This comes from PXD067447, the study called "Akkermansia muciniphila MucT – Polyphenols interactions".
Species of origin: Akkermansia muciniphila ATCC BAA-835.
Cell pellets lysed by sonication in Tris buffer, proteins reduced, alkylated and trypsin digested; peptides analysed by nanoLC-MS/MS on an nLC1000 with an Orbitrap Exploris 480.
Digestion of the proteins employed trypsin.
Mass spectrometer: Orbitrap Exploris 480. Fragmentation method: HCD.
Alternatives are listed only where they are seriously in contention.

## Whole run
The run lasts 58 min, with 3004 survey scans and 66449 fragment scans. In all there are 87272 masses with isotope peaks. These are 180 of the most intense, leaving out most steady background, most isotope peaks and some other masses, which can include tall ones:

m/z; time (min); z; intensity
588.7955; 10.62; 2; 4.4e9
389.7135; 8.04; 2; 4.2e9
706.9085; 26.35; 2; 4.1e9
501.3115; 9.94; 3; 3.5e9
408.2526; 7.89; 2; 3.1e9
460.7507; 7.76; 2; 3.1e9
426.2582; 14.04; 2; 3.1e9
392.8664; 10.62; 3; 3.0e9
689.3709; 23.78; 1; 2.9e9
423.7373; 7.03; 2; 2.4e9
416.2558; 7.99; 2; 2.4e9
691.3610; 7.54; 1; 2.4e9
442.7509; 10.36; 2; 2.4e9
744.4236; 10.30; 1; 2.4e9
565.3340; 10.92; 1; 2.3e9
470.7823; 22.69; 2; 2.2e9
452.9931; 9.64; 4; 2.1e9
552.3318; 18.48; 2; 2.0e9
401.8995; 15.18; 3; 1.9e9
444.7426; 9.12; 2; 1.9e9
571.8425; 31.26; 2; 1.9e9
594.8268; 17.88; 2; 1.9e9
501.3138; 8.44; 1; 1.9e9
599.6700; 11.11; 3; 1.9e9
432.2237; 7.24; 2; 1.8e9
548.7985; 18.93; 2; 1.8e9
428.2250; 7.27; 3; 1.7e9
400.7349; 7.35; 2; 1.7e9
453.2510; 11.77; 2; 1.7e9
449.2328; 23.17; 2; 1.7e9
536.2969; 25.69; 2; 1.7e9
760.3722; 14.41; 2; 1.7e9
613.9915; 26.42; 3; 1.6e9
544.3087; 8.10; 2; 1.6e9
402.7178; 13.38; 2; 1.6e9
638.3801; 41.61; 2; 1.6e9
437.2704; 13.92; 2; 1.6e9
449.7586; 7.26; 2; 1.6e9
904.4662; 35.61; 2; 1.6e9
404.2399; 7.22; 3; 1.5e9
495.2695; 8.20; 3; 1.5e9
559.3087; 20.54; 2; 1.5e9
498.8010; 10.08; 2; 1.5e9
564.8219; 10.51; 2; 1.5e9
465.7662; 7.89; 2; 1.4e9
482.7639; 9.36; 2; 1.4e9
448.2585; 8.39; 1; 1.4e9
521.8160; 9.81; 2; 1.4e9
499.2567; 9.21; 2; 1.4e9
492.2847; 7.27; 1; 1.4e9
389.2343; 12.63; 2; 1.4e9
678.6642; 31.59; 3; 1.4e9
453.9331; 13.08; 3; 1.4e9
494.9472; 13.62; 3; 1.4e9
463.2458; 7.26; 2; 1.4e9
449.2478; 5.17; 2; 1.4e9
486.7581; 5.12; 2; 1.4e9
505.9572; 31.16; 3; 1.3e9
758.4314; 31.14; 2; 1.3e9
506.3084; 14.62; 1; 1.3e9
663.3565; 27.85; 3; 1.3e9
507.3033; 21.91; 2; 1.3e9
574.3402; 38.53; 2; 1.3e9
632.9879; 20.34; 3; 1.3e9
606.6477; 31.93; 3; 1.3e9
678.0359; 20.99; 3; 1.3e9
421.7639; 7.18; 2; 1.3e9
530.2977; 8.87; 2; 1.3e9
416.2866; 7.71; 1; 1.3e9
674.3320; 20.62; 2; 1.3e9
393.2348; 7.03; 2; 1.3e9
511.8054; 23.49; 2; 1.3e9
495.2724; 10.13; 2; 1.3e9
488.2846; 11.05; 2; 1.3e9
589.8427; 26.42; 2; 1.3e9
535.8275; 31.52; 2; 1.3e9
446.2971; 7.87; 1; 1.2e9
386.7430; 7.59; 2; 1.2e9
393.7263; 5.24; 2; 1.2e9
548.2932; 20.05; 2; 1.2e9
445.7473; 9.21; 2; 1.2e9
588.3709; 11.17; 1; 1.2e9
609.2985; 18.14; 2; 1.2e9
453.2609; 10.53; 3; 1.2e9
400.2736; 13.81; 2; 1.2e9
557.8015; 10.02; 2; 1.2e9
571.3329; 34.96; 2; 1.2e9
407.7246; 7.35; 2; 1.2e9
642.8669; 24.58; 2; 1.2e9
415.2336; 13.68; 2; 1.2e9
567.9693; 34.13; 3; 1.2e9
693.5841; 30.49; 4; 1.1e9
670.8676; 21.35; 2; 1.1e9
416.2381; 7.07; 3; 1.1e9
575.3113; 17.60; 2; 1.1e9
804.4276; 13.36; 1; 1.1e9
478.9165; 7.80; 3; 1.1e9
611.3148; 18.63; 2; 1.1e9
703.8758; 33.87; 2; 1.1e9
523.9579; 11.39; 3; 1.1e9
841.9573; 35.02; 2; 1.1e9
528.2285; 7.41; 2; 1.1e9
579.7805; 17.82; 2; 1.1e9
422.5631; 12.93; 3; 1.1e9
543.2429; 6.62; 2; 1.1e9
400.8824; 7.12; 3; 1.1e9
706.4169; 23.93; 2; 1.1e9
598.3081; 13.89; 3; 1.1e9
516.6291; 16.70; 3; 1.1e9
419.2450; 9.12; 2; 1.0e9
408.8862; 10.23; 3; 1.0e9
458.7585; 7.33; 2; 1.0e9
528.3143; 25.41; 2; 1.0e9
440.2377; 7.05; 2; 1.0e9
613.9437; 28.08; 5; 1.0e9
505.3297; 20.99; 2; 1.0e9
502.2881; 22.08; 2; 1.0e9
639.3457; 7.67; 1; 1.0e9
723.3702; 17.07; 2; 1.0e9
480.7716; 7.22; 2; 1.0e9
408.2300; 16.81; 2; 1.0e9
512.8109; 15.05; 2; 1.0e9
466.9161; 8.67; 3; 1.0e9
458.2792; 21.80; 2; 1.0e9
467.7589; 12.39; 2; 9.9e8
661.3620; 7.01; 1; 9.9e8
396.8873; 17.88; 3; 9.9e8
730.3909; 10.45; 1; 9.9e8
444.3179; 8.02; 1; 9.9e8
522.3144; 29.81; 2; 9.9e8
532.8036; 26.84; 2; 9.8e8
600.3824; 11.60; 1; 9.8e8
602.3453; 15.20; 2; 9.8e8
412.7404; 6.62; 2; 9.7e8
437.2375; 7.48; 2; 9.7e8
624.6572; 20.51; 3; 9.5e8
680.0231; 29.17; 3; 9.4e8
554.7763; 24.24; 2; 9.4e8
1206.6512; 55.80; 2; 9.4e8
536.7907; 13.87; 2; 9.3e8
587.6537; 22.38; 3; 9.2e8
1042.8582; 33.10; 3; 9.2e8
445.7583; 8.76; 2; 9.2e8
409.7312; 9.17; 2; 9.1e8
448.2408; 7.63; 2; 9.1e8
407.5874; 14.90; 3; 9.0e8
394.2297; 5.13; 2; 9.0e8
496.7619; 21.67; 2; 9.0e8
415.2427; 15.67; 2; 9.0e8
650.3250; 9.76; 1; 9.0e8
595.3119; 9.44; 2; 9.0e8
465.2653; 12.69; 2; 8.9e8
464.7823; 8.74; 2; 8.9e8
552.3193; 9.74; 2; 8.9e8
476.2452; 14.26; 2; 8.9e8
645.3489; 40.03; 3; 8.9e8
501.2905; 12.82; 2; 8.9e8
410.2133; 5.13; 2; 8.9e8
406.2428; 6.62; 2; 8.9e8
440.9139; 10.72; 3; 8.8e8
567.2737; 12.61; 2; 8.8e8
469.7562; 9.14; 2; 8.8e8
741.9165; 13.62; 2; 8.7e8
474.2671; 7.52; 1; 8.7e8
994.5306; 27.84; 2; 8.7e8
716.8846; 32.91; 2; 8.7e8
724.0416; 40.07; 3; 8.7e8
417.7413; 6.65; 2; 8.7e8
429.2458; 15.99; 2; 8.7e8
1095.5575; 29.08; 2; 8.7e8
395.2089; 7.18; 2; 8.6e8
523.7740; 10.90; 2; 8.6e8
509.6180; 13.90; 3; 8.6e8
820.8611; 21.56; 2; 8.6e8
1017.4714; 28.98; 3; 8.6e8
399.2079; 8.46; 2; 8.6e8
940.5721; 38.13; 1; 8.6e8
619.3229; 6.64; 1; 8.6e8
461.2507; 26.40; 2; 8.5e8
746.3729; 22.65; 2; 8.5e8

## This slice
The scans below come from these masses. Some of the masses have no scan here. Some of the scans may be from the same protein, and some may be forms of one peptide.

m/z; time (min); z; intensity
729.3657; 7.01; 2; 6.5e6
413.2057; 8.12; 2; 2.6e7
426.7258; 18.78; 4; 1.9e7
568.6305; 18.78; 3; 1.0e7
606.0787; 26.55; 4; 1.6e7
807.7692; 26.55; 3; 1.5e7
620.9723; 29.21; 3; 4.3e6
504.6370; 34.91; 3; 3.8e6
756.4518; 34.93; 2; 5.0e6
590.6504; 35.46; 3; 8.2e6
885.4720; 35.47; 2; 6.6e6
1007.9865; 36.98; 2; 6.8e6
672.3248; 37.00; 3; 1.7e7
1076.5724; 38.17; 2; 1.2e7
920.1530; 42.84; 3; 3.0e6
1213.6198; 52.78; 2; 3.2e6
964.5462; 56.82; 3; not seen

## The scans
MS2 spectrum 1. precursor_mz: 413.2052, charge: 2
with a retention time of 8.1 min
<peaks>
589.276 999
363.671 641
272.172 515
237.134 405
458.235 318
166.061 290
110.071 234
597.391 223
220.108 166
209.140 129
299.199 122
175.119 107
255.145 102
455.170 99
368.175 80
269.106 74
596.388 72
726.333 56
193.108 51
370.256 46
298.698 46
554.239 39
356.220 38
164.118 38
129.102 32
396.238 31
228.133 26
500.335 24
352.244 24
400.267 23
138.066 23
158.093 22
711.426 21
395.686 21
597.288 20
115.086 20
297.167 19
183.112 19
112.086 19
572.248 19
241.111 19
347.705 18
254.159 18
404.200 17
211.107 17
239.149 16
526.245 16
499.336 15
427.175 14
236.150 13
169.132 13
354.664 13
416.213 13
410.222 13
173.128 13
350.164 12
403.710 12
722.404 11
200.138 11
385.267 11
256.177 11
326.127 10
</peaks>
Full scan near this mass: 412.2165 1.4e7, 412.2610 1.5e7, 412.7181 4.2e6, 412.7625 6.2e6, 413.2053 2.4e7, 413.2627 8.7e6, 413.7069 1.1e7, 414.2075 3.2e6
Leading candidate: VHMGEPR, probability 99%
From: Uncharacterized protein (Amuc_1969, B2UNR6)
Matched peaks:
110.071	Imm-H
112.086	Imm-R-NH3
158.093	y1-NH3
175.119	y1
209.140	a2
237.134	b2
241.111	int(HM-CO)
254.159	y2-H2O
255.145	y2-NH3
269.106	int(HM)
272.172	y2
326.127	int(HMG)
350.164	b3-H2O
354.664	y6-H2O²⁺
363.671	y6²⁺
368.175	b3
404.200	prec-H2O²⁺
455.170	int(HMGE)
458.235	y4
526.245	a5
554.239	b5
572.248	y5-NH3
589.276	y5
726.333	y6

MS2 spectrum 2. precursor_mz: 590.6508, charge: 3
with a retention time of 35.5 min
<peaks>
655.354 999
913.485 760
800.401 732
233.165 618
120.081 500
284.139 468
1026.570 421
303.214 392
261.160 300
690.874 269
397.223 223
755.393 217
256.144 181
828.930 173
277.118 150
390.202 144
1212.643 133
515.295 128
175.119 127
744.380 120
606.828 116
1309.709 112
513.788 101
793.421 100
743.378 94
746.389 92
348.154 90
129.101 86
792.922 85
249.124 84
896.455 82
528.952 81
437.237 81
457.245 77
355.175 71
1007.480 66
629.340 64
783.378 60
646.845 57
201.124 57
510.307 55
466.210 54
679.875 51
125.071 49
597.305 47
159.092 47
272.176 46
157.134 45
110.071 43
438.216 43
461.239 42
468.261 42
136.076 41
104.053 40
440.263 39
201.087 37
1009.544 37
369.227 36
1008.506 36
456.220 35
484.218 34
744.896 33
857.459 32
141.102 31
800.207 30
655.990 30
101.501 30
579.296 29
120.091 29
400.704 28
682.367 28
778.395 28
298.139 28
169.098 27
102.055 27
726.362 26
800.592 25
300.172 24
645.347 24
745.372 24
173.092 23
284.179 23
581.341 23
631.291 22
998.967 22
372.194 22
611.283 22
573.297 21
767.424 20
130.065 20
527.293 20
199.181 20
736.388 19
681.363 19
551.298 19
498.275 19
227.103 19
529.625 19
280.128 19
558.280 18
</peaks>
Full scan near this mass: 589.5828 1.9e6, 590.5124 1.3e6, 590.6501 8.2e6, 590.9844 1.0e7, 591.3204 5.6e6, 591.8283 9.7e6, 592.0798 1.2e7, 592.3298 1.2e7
Leading candidate: IFEAPWILGNNPDKR, probability 99%
From: Regulatory protein GntR HTH (Amuc_1673, B2UM47)
Matched peaks:
102.055	Imm-E
120.081	Imm-F
141.102	int(AP-CO)
159.092	Imm-W
169.098	int(AP)
173.092	int(EA-CO)
175.119	y1
201.087	int(EA)
233.165	a2
249.124	int(FE-CO)
256.144	int(PW-CO)
261.160	b2
272.176	int(WI-CO)
277.118	int(FE)
280.128	int(EAP-H2O)
284.139	int(PW)
298.139	int(EAP)
300.172	int(WI)
303.214	y2
348.154	int(FEA)
355.175	int(APW)
372.194	y6²⁺
390.202	b3
397.223	int(PWI)
400.704	y7²⁺
457.245	y8²⁺
461.239	b4
468.261	int(APWI)
484.218	int(EAPW)
510.307	int(PWIL)
513.788	y9²⁺
515.295	y4
606.828	y10²⁺
629.340	y5
646.845	y11-NH3²⁺
655.354	y11²⁺
690.874	y12²⁺
726.362	b6-H2O
743.378	y6
746.389	y13-H2O²⁺
755.393	y13²⁺
783.378	y7-NH3
800.401	y7
828.930	y14²⁺
857.459	b7
896.455	y8-NH3
913.485	y8
1009.544	b9-H2O
1026.570	y9
1212.643	y10
1309.709	y11

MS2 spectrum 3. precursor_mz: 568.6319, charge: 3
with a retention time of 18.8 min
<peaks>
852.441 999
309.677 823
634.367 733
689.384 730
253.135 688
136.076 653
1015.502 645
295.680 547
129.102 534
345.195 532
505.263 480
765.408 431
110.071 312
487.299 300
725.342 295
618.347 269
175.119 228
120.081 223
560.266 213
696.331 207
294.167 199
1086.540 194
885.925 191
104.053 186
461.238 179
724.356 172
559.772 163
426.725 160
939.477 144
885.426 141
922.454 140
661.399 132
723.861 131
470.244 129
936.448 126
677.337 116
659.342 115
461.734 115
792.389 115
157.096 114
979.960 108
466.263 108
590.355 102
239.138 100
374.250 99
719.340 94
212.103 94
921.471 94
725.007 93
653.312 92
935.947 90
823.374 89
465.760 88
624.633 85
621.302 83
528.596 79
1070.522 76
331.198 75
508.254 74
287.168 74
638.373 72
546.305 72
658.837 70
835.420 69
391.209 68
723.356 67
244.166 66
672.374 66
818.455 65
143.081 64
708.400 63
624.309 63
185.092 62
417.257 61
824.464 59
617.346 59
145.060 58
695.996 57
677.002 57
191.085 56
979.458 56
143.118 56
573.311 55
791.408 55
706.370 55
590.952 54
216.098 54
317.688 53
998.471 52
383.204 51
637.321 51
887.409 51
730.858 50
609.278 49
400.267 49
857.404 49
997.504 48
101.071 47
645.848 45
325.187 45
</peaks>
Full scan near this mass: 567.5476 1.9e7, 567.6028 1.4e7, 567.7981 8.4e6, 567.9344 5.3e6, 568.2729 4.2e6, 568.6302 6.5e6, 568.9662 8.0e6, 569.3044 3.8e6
Leading candidate: RHPNIAYSMFSRPK, probability 99%
From: Uncharacterized protein (Amuc_1969, B2UNR6)
Matched peaks:
104.053	Imm-M
110.071	Imm-H
120.081	Imm-F
129.102	y1-H2O
136.076	Imm-Y
212.103	int(PN)
244.166	y2
253.135	b4²⁺
294.167	b2
309.677	b5²⁺
317.688	y5²⁺
325.187	int(PNI)
345.195	b6²⁺
383.204	y6²⁺
391.209	int(FSR)
400.267	y3
426.725	b7²⁺
461.238	b8-H2O²⁺
461.734	b8-NH3²⁺
470.244	b8²⁺
487.299	y4
505.263	b4
508.254	y8²⁺
590.355	a5
617.346	y5-NH3
618.347	b5
634.367	y5
689.384	b6
730.858	b12²⁺
765.408	y6
835.420	b7-NH3
852.441	b7
921.471	b8-H2O
922.454	b8-NH3
939.477	b8
998.471	y8-NH3
1015.502	y8
1070.522	b9
1086.540	y9

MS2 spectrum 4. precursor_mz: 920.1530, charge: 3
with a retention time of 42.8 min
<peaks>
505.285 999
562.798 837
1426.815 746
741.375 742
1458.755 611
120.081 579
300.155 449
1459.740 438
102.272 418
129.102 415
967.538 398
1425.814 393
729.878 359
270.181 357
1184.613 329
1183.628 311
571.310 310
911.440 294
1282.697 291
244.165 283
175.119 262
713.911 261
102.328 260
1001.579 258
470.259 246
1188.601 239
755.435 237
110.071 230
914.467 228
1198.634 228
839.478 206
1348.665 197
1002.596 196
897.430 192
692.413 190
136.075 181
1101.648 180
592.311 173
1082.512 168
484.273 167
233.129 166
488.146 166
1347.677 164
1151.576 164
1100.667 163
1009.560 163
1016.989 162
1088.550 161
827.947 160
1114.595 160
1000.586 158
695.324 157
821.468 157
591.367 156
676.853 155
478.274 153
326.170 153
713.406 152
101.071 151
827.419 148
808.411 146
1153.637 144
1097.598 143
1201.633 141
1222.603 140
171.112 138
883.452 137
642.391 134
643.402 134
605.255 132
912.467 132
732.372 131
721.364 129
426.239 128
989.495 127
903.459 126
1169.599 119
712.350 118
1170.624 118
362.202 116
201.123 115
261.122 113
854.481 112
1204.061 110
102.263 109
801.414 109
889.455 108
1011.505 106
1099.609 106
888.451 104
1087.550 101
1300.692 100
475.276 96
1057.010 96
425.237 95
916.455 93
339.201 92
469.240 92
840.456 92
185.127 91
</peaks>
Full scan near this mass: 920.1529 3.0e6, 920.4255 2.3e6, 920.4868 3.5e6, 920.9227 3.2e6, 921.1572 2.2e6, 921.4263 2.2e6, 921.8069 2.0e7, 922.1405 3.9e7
Leading candidate: AGIHVLTFQFSVPYTQDVAITPEPK, probability 99%
From: Uncharacterized protein (Amuc_1969, B2UNR6)
Matched peaks:
101.071	a2
110.071	Imm-H
120.081	Imm-F
129.102	y1-H2O
136.075	Imm-Y
244.165	y2
470.259	y4
478.274	b5
484.273	b9²⁺
571.310	y5
591.367	b6
592.311	b11-H2O²⁺
605.255	int(PYTQD)
692.413	b7
721.364	y13-NH3²⁺
729.878	y13²⁺
755.435	y7
821.468	b8-H2O
839.478	b8
854.481	y8
914.467	prec-NH3³⁺
967.538	b9
1097.598	y10
1114.595	b10
1183.628	b11-H2O
1184.613	b11-NH3
1198.634	y11
1201.633	b11
1282.697	b12-H2O
1300.692	b12
1458.755	y13

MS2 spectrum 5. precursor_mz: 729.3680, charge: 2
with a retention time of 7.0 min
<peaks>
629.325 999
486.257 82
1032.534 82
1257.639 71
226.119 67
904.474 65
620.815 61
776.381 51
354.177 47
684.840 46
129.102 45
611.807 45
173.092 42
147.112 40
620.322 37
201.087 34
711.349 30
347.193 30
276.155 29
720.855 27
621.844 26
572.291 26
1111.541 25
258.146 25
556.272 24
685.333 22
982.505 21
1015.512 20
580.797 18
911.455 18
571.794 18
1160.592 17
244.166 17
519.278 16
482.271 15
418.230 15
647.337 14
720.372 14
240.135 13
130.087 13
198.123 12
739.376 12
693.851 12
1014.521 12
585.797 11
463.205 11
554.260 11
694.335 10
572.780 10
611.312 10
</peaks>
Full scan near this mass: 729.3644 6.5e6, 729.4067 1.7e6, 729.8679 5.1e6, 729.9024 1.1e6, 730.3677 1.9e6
Leading candidate: AEPQQKEQTAAEK, probability 99%
From: Uncharacterized protein (Amuc_1969, B2UNR6)
Matched peaks:
129.102	y1-H2O
130.087	y1-NH3
147.112	y1
173.092	a2
198.123	int(PQ-CO)
201.087	b2
226.119	int(PQ)
258.146	y2-H2O
276.155	y2
347.193	y3
354.177	int(PQQ)
418.230	y4
482.271	int(PQQK)
519.278	y5
554.260	b5
556.272	b10²⁺
571.794	y10-H2O²⁺
572.291	y10-NH3²⁺
580.797	y10²⁺
611.312	int(PQQKE)
620.322	y11-H2O²⁺
620.815	y11-NH3²⁺
629.325	y11²⁺
647.337	y6
684.840	y12-H2O²⁺
685.333	y12-NH3²⁺
693.851	y12²⁺
720.855	prec-NH3²⁺
739.376	int(PQQKEQ)
776.381	y7
904.474	y8
1014.521	y9-H2O
1015.512	y9-NH3
1032.534	y9
1111.541	b10
1160.592	y10
1257.639	y11

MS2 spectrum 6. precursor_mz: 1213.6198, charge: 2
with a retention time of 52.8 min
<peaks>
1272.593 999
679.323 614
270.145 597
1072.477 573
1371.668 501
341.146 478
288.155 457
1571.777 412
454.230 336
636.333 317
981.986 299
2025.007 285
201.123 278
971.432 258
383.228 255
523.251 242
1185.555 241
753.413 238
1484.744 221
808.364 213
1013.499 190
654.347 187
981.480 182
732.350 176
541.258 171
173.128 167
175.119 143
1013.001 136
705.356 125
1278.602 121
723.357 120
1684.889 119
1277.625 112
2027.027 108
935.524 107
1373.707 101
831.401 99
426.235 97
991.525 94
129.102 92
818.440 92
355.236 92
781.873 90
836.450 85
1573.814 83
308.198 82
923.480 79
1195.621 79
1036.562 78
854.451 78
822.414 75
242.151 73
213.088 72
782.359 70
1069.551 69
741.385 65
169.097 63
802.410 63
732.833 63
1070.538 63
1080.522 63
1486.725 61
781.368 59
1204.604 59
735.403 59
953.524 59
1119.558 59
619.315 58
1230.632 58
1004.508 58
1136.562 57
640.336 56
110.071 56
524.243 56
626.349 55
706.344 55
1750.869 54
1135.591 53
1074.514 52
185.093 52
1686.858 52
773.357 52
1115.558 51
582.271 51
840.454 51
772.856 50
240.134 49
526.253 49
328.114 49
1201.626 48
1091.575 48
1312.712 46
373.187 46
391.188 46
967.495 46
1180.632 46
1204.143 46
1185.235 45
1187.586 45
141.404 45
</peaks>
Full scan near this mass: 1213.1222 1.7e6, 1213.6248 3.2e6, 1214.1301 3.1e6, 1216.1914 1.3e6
Leading candidate: SLSIPDQLSLVSLTYEPFMER selected as M+1, probability 99%
From: Regulatory protein GntR HTH (Amuc_1673, B2UM47)
Matched peaks:
173.128	a2
175.119	y1
185.093	int(PD-CO)
201.123	b2
213.088	int(PD)
242.151	int(QL)
270.145	b3-H2O
288.155	b3
341.146	int(PDQ)
383.228	b4-H2O
454.230	int(IPDQ)
541.258	int(PDQLS)
582.271	y4
654.347	int(PDQLSL)
679.323	y5
723.357	b7-H2O
741.385	b7
808.364	y6
836.450	b8-H2O
854.451	b8
923.480	b9-H2O
971.432	y7
1013.001	y17²⁺
1013.499	y17²⁺ 13C
1036.562	b10-H2O
1069.551	y18²⁺
1072.477	y8
1185.555	y9
1204.604	prec-NH3²⁺
1272.593	y10
1371.668	y11
1484.744	y12
1571.777	y13
2025.007	y17

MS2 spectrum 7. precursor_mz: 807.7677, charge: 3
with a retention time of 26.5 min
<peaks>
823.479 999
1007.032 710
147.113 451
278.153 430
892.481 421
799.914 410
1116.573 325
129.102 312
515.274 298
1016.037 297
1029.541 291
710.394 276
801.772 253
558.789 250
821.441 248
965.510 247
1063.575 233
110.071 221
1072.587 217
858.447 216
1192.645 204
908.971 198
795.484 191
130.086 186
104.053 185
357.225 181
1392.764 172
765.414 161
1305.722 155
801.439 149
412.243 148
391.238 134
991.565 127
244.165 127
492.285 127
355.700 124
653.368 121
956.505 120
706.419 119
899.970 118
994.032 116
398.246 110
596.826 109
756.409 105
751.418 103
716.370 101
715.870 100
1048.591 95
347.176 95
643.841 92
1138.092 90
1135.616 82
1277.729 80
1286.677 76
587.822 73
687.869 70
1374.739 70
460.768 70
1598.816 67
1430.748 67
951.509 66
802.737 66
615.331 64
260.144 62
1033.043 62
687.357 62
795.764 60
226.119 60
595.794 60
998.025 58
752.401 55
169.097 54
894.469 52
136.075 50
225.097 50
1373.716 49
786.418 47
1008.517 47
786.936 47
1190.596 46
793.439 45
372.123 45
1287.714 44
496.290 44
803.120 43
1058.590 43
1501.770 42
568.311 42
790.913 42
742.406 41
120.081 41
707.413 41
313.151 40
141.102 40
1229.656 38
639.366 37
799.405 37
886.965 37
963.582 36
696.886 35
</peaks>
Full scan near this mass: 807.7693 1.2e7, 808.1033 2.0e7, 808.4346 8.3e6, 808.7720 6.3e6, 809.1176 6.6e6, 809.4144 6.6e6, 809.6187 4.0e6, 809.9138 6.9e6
Leading candidate: ISRPAQGLPAGSGLSHADTLTLMK, probability 99%
From: Recombination protein RecR (recR, B2UKM6)
Matched peaks:
104.053	Imm-M
110.071	Imm-H
129.102	y1-H2O
130.086	y1-NH3
141.102	int(PA-CO)
147.113	y1
169.097	int(PA)
225.097	int(SH)
226.119	int(PAG)
260.144	y2-H2O
278.153	y2
313.151	int(PAGS)
355.700	b7²⁺
357.225	b3
391.238	y3
412.243	b8²⁺
460.768	b9²⁺
492.285	y4
496.290	b10²⁺
515.274	y9²⁺
558.789	y10²⁺
568.311	b12²⁺
587.822	b13-H2O²⁺
596.826	b13²⁺
615.331	y11²⁺
643.841	y12²⁺
653.368	b6
687.357	y13²⁺
696.886	b15²⁺
706.419	y6
710.394	b7
715.870	y14²⁺
716.370	y14²⁺ 13C
756.409	b16-H2O²⁺
765.414	b16²⁺
790.913	y16-H2O²⁺
795.484	a8
799.914	y16²⁺
801.772	prec-H2O³⁺
821.441	y7
823.479	b8
858.447	b18²⁺
892.481	y8
899.970	b19-H2O²⁺
908.971	b19²⁺
956.505	b20-H2O²⁺
965.510	b20²⁺
991.565	b10
1007.032	b21-H2O²⁺
1016.037	b21²⁺
1029.541	y9
1033.043	y21²⁺
1048.591	b11
1063.575	b22-H2O²⁺
1072.587	b22²⁺
1116.573	y10
1135.616	b12
1138.092	b23²⁺
1192.645	b13
1229.656	y11
1277.729	a14
1286.677	y12
1287.714	b14-H2O
1305.722	b14
1373.716	y13
1374.739	b15-H2O
1392.764	b15
1501.770	y15
1598.816	y16

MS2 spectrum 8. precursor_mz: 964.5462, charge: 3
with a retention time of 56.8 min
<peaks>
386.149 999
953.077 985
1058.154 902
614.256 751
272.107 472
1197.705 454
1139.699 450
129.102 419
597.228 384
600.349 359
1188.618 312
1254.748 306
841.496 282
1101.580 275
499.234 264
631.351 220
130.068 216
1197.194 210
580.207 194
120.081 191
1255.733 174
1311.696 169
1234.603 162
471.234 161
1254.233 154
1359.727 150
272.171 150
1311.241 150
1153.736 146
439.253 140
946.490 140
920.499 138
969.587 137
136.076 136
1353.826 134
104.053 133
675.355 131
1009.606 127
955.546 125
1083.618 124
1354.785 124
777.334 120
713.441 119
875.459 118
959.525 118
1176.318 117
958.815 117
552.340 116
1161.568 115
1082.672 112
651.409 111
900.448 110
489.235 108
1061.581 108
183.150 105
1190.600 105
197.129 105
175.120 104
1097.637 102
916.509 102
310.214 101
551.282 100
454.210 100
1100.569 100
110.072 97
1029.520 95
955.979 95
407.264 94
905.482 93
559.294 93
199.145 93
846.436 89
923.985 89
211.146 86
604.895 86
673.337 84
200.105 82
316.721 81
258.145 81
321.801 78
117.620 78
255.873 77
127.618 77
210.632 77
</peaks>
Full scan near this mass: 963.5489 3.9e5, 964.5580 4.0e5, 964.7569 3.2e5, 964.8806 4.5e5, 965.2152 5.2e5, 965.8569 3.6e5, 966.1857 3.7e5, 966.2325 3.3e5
Leading candidate: [Delta:H(2)C(2)]-MNNLDYPIPVLELVTALKQLPGIGTR, probability 90%
From: Recombination protein RecR (recR, B2UKM6)
Matched peaks:
104.053	Imm-M
130.068	a1
136.076	Imm-Y
175.120	y1
183.150	int(PI-CO)
197.129	int(PV)
211.146	int(PI)
272.107	b2
310.214	int(IPV)
386.149	b3
407.264	int(PIPV)
439.253	int(PVLE)
489.235	int(LDYP)
499.234	b4
552.340	int(PVLEL)
597.228	b5-NH3
600.349	y6
614.256	b5
651.409	int(PVLELV)
713.441	y7
777.334	b6
841.496	y8
953.077	y18²⁺
969.587	y9
1009.606	y19²⁺
1058.154	y20²⁺
1082.672	y10
1139.699	y21²⁺
1197.194	y22²⁺
1197.705	y22²⁺ 13C
1254.748	y12
1353.826	y13

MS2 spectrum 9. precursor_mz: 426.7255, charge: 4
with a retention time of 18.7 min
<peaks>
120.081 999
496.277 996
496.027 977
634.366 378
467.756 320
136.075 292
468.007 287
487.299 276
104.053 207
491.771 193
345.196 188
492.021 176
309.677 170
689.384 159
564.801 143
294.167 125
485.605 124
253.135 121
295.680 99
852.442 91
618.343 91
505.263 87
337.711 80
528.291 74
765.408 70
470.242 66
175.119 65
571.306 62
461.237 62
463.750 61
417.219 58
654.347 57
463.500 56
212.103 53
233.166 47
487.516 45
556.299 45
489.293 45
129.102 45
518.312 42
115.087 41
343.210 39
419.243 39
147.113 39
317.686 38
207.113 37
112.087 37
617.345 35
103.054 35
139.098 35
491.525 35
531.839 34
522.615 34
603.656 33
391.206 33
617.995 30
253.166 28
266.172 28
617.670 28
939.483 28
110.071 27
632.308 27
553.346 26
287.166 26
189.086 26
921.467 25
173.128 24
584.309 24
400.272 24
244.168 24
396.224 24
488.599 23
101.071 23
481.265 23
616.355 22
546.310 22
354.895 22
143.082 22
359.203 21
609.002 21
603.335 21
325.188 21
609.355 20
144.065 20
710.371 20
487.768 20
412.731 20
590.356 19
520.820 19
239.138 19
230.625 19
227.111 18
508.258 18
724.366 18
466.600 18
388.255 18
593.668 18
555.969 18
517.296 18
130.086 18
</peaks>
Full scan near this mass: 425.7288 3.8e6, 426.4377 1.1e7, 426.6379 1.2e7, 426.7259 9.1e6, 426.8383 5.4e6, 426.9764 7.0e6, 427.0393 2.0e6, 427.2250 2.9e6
Same neutral mass as scan 3, in a different charge state and at about the same time. The peaks in common include that scan's b8²⁺, y2, y3, y4, y5, y5²⁺, y6 and y8²⁺.
Leading candidate: RHPNIAYSMFSRPK, probability 99%
From: Uncharacterized protein (Amuc_1969, B2UNR6)
Matched peaks:
104.053	Imm-M
110.071	Imm-H
112.087	Imm-R-NH3
120.081	Imm-F
129.102	y1-H2O
130.086	y1-NH3
136.075	Imm-Y
147.113	y1
212.103	int(PN)
244.168	y2
253.135	b4²⁺
266.172	a2
294.167	b2
309.677	b5²⁺
317.686	y5²⁺
325.188	int(PNI)
345.196	b6²⁺
391.206	int(FSR)
396.224	int(PNIA)
400.272	y3
461.237	b8-H2O²⁺
470.242	b8²⁺
487.299	y4
505.263	b4
508.258	y8²⁺
590.356	a5
616.355	y5-H2O
617.345	y5-NH3
618.343	b5
634.366	y5
689.384	b6
765.408	y6
852.442	b7
921.467	b8-H2O
939.483	b8

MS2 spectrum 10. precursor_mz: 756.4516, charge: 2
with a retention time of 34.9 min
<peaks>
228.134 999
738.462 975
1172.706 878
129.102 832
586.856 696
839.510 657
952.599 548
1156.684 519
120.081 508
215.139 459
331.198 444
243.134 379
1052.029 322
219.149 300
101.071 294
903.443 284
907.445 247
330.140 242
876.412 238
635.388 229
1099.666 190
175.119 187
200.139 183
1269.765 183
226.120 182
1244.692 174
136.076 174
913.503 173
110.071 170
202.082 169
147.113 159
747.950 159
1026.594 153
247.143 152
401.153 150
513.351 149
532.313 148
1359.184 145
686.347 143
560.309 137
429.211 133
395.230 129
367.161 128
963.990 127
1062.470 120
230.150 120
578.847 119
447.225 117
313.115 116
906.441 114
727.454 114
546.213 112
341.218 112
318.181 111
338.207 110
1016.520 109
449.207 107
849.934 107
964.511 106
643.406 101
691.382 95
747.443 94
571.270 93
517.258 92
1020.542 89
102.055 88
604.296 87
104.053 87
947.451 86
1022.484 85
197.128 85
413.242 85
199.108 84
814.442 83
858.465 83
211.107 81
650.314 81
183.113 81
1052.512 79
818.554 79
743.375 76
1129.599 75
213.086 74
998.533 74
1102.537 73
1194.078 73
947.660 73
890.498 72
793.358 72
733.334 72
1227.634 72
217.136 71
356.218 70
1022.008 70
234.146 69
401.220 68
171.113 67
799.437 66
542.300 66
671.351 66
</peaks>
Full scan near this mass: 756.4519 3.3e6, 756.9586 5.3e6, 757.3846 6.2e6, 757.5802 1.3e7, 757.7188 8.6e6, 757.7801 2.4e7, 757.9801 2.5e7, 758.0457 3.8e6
Leading candidate: EILGFLTPQPLKR, probability 99%
From: Regulatory protein GntR HTH (Amuc_1673, B2UM47)
Matched peaks:
101.071	Imm-Q
102.055	a1
120.081	Imm-F
175.119	y1
215.139	a2
243.134	b2
318.181	int(LGF)
338.207	b3-H2O
356.218	b3
395.230	b4-H2O
413.242	b4
513.351	y4
532.313	a5
542.300	b5-H2O
560.309	b5
578.847	y10²⁺
635.388	y11²⁺
738.462	y6
747.443	prec-H2O²⁺
747.950	prec-H2O²⁺ 13C
839.510	y7
952.599	y8
1099.666	y9
1156.684	y10
1269.765	y11
Probably co-isolated: NKWMAEHMLLLGIESPDGTK/3 at m/z 757.38, with y1 147.113, y5 517.258, y6 604.296, y7 733.334, y9 903.443, y10 1016.520

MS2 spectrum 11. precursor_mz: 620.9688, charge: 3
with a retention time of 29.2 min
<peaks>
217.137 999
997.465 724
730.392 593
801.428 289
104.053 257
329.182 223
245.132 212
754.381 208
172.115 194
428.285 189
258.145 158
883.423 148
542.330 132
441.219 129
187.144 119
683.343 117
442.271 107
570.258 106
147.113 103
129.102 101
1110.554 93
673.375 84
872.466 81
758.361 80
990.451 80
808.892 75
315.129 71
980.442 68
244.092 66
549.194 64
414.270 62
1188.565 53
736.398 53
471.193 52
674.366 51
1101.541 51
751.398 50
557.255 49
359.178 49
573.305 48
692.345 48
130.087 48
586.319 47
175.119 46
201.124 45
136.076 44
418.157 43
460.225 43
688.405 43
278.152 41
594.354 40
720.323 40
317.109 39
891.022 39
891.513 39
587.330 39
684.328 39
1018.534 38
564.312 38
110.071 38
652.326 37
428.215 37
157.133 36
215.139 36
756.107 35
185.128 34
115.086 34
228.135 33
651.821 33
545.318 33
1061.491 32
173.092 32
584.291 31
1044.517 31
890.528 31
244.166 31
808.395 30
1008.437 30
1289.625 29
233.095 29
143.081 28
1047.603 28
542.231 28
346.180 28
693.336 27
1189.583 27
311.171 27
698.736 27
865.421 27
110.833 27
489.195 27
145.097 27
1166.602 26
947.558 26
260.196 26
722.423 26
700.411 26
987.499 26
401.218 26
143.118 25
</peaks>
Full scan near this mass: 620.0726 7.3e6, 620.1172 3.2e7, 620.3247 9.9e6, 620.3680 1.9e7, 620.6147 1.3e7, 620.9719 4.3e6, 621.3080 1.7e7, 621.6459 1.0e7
Leading candidate: unidentified

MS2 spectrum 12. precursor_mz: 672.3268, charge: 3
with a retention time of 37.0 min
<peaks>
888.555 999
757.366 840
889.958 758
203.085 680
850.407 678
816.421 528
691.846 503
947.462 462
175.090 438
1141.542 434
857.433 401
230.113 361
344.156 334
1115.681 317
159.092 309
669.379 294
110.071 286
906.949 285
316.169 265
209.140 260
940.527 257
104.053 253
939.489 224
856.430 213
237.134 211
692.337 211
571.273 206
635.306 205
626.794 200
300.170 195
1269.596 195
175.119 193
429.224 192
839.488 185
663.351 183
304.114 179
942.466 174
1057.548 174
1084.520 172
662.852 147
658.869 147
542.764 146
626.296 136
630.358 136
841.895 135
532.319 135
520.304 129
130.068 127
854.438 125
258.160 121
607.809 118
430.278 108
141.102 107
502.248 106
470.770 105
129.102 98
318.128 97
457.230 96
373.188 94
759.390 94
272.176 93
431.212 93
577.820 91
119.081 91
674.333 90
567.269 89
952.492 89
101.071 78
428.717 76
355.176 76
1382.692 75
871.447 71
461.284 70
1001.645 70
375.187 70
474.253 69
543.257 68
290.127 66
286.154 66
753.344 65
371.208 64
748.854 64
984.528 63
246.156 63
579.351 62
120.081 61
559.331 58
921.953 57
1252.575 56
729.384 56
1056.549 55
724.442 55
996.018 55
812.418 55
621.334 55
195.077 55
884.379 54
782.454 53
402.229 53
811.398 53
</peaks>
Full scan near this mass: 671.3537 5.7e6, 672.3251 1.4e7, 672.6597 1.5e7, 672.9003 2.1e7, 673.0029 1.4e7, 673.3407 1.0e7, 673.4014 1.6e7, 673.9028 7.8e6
Leading candidate: MALWMLQGHMGEAEAIAR, probability 99%
From: Recombination protein RecR (recR, B2UKM6)
Matched peaks:
101.071	Imm-Q
104.053	Imm-M
110.071	Imm-H
159.092	Imm-W
175.090	a2
175.119	y1
203.085	b2
246.156	y2
272.176	int(LW-CO)
300.170	int(LW)
316.169	b3
318.128	int(WM)
371.208	int(ALW)
373.188	int(MLQ)
430.278	y4
431.212	int(LWM)
474.253	a4
502.248	b4
542.764	y10²⁺
567.269	y15³⁺
571.273	y11²⁺
626.296	y12-H2O²⁺
626.794	y12-NH3²⁺
630.358	y6
635.306	y12²⁺
691.846	y13²⁺
748.854	y14-NH3²⁺
757.366	y14²⁺
816.421	y8
841.895	y15-NH3²⁺
850.407	y15²⁺
906.949	y16²⁺
942.466	y17²⁺
947.462	y9
1084.520	y10
1141.542	y11
1252.575	y12-NH3
1269.596	y12
1382.692	y13
Probably co-isolated: TQNIPVIFLTAK/2 at m/z 672.90, with b2 230.113, b3 344.156, y5 579.351, y8 888.555, y9 1001.645, y10 1115.681

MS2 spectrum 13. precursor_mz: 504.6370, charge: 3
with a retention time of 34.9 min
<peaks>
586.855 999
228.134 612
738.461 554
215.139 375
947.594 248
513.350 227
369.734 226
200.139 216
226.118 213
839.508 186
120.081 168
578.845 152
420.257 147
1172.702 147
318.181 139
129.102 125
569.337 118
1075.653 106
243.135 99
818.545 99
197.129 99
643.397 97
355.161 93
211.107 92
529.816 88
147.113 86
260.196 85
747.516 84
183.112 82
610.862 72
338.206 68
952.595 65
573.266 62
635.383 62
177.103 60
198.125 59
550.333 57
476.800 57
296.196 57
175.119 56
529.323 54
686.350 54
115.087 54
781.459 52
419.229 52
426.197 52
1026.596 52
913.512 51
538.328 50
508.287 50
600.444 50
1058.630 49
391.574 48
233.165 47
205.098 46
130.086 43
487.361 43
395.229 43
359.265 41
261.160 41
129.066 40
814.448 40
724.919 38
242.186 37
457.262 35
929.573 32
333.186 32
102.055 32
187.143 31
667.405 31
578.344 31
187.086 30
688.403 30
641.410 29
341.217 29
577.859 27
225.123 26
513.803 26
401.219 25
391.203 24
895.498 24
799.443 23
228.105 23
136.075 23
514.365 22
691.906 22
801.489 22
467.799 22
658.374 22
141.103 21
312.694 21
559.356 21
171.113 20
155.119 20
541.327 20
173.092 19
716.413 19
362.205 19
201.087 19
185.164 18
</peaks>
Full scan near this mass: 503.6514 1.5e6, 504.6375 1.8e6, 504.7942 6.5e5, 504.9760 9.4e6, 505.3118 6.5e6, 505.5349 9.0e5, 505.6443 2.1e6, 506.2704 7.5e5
Same neutral mass as scan 10, in a different charge state and at about the same time. The peaks in common include that scan's b2, y1, y4, y6, y7, y8, y10²⁺ and y11²⁺.
Leading candidate: EILGFLTPQPLKR, probability 99%
From: Regulatory protein GntR HTH (Amuc_1673, B2UM47)
Matched peaks:
102.055	a1
120.081	Imm-F
175.119	y1
200.139	y3-NH3²⁺
215.139	a2
225.123	b2-H2O
243.135	b2
312.694	y5-NH3²⁺
318.181	int(LGF)
338.206	b3-H2O
362.205	int(FLT)
369.734	y6²⁺
395.229	b4-H2O
419.229	int(GFLT)
420.257	y7²⁺
467.799	y8-H2O²⁺
476.800	y8²⁺
513.350	y4
541.327	y9-H2O²⁺
550.333	y9²⁺
578.845	y10²⁺
635.383	y11²⁺
641.410	y5
738.461	y6
839.508	y7
952.595	y8

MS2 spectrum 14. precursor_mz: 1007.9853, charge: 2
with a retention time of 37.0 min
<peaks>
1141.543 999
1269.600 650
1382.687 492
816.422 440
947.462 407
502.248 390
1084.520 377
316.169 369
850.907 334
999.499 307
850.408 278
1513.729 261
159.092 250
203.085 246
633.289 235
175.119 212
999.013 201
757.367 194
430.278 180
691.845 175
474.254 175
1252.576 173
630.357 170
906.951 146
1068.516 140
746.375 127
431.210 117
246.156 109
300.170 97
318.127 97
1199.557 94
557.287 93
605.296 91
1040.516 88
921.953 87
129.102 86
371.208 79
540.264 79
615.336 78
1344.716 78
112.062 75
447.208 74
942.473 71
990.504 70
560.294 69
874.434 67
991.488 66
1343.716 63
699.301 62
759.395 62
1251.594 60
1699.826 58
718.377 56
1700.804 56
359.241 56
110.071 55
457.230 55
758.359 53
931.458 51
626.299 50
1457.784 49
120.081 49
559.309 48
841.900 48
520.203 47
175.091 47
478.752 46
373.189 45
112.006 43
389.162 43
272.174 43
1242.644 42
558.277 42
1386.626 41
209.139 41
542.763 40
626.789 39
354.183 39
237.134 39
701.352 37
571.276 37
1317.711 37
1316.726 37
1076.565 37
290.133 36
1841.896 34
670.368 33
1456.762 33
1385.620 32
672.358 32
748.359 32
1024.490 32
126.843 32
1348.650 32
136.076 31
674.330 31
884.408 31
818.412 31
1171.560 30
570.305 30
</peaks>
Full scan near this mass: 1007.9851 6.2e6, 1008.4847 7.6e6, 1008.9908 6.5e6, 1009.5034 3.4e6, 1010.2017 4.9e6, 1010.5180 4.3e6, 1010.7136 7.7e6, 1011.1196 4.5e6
The same neutral mass as scan 12, at another charge and at about the same time. Shared peaks include scan 12's y11²⁺, y12, y13, y13²⁺, y14²⁺, y15²⁺, y16²⁺ and y17²⁺.
Leading candidate: MALWMLQGHMGEAEAIAR, probability 99%
From: Recombination protein RecR (recR, B2UKM6)
Matched peaks:
110.071	Imm-H
159.092	Imm-W
175.091	a2
175.119	y1
203.085	b2
246.156	y2
272.174	int(LW-CO)
290.133	int(WM-CO)
300.170	int(LW)
316.169	b3
318.127	int(WM)
359.241	y3
371.208	int(ALW)
373.189	int(MLQ)
430.278	y4
431.210	int(LWM)
474.254	a4
502.248	b4
542.763	y10²⁺
571.276	y11²⁺
605.296	a5
626.299	y12-H2O²⁺
626.789	y12-NH3²⁺
630.357	y6
633.289	b5
691.845	y13²⁺
718.377	a6
746.375	b6
748.359	y14-H2O²⁺
757.367	y14²⁺
759.395	y7
816.422	y8
841.900	y15-NH3²⁺
850.408	y15²⁺
850.907	y15²⁺ 13C
874.434	b7
906.951	y16²⁺
931.458	b8
942.473	y17²⁺
947.462	y9
1040.516	a9
1068.516	b9
1084.520	y10
1141.543	y11
1171.560	a10
1199.557	b10
1251.594	y12-H2O
1252.576	y12-NH3
1269.600	y12
1382.687	y13
1385.620	b12
1386.626	b12 13C
1513.729	y14

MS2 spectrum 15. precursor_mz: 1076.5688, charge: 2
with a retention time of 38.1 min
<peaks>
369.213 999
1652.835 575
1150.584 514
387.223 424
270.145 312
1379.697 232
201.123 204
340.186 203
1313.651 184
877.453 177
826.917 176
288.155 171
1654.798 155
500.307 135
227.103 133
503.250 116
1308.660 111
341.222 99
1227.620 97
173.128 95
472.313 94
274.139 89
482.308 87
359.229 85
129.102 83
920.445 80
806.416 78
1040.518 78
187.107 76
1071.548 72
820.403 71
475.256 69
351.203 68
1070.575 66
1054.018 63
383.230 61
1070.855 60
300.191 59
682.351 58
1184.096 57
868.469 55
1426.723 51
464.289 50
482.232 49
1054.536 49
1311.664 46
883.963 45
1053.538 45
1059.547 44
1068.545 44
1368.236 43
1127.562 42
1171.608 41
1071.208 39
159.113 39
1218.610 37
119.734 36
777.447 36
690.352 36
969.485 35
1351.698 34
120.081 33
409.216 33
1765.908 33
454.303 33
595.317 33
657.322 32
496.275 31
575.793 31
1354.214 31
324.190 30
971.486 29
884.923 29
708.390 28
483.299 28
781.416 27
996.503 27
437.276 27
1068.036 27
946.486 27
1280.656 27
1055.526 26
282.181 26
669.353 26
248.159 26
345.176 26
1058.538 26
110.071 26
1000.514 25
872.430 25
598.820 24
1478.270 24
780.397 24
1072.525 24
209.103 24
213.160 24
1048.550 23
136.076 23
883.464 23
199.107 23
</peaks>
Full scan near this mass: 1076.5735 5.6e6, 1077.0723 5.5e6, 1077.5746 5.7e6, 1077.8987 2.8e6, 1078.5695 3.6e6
Leading candidate: SISVIPEIYPGQSVSLHAPSA, probability 99%
From: Regulatory protein GntR HTH (Amuc_1673, B2UM47)
Matched peaks:
110.071	Imm-H
136.076	Imm-Y
159.113	int(SV-CO)
173.128	a2
187.107	int(SV)
199.107	int(PE-CO)
201.123	b2
209.103	int(HA)
213.160	int(VI)
227.103	int(PE)
270.145	b3-H2O
274.139	y3
282.181	int(ISV-H2O)
288.155	b3
300.191	int(ISV)
340.186	int(IPE)
345.176	y4
359.229	a4
369.213	b4-H2O
387.223	b4
409.216	int(SLHA)
472.313	a5
482.232	y5
500.307	b5
503.250	int(PEIY)
575.793	y12²⁺
595.317	y6
657.322	y13²⁺
682.351	y7
708.390	b7-H2O
781.416	y8
826.917	y16²⁺
868.469	y9
883.464	y17²⁺
883.963	y17²⁺ 13C
996.503	y10
1053.538	y11
1054.536	y11 13C
1068.036	prec-NH3²⁺
1068.545	prec-NH3²⁺ 13C
1150.584	y12
1313.651	y13
1426.723	y14
1652.835	y16
1765.908	y17

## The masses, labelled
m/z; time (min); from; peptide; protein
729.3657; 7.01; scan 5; AEPQQKEQTAAEK; Uncharacterized protein (B2UNR6)
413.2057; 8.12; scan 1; VHMGEPR; Uncharacterized protein (B2UNR6)
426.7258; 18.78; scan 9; RHPNIAYSMFSRPK; Uncharacterized protein (B2UNR6)
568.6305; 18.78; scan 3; RHPNIAYSMFSRPK; Uncharacterized protein (B2UNR6)
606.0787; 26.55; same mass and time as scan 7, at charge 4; ISRPAQGLPAGSGLSHADTLTLMK; recR
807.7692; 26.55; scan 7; ISRPAQGLPAGSGLSHADTLTLMK; recR
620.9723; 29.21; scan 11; unknown; -
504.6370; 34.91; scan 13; EILGFLTPQPLKR; Regulatory protein GntR HTH (B2UM47)
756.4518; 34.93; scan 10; EILGFLTPQPLKR; Regulatory protein GntR HTH (B2UM47)
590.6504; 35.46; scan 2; IFEAPWILGNNPDKR; Regulatory protein GntR HTH (B2UM47)
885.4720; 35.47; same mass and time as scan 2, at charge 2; IFEAPWILGNNPDKR; Regulatory protein GntR HTH (B2UM47)
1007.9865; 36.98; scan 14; MALWMLQGHMGEAEAIAR; recR
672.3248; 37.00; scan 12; MALWMLQGHMGEAEAIAR; recR
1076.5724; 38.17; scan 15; SISVIPEIYPGQSVSLHAPSA; Regulatory protein GntR HTH (B2UM47)
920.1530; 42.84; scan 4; AGIHVLTFQFSVPYTQDVAITPEPK; Uncharacterized protein (B2UNR6)
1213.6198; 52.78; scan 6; SLSIPDQLSLVSLTYEPFMER selected as M+1; Regulatory protein GntR HTH (B2UM47)
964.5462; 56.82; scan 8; [Delta:H(2)C(2)]-MNNLDYPIPVLELVTALKQLPGIGTR; recR

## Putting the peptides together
- Scans 1, 3, 4, 5 and 9: 4 peptides of Uncharacterized protein (Amuc_1969, B2UNR6). These scans cover residues 35-47, 193-224 and 395-408 of its 471 residues.
- Scans 2, 6, 10, 13 and 15: 4 peptides of Regulatory protein GntR HTH (Amuc_1673, B2UM47). These scans cover residues 93-105, 130-144, 292-312 and 346-366 of its 366 residues.
- Scans 7, 8, 12 and 14: 3 peptides of Recombination protein RecR (recR, B2UKM6). These scans cover residues 1-26, 31-48 and 171-194 of its 202 residues.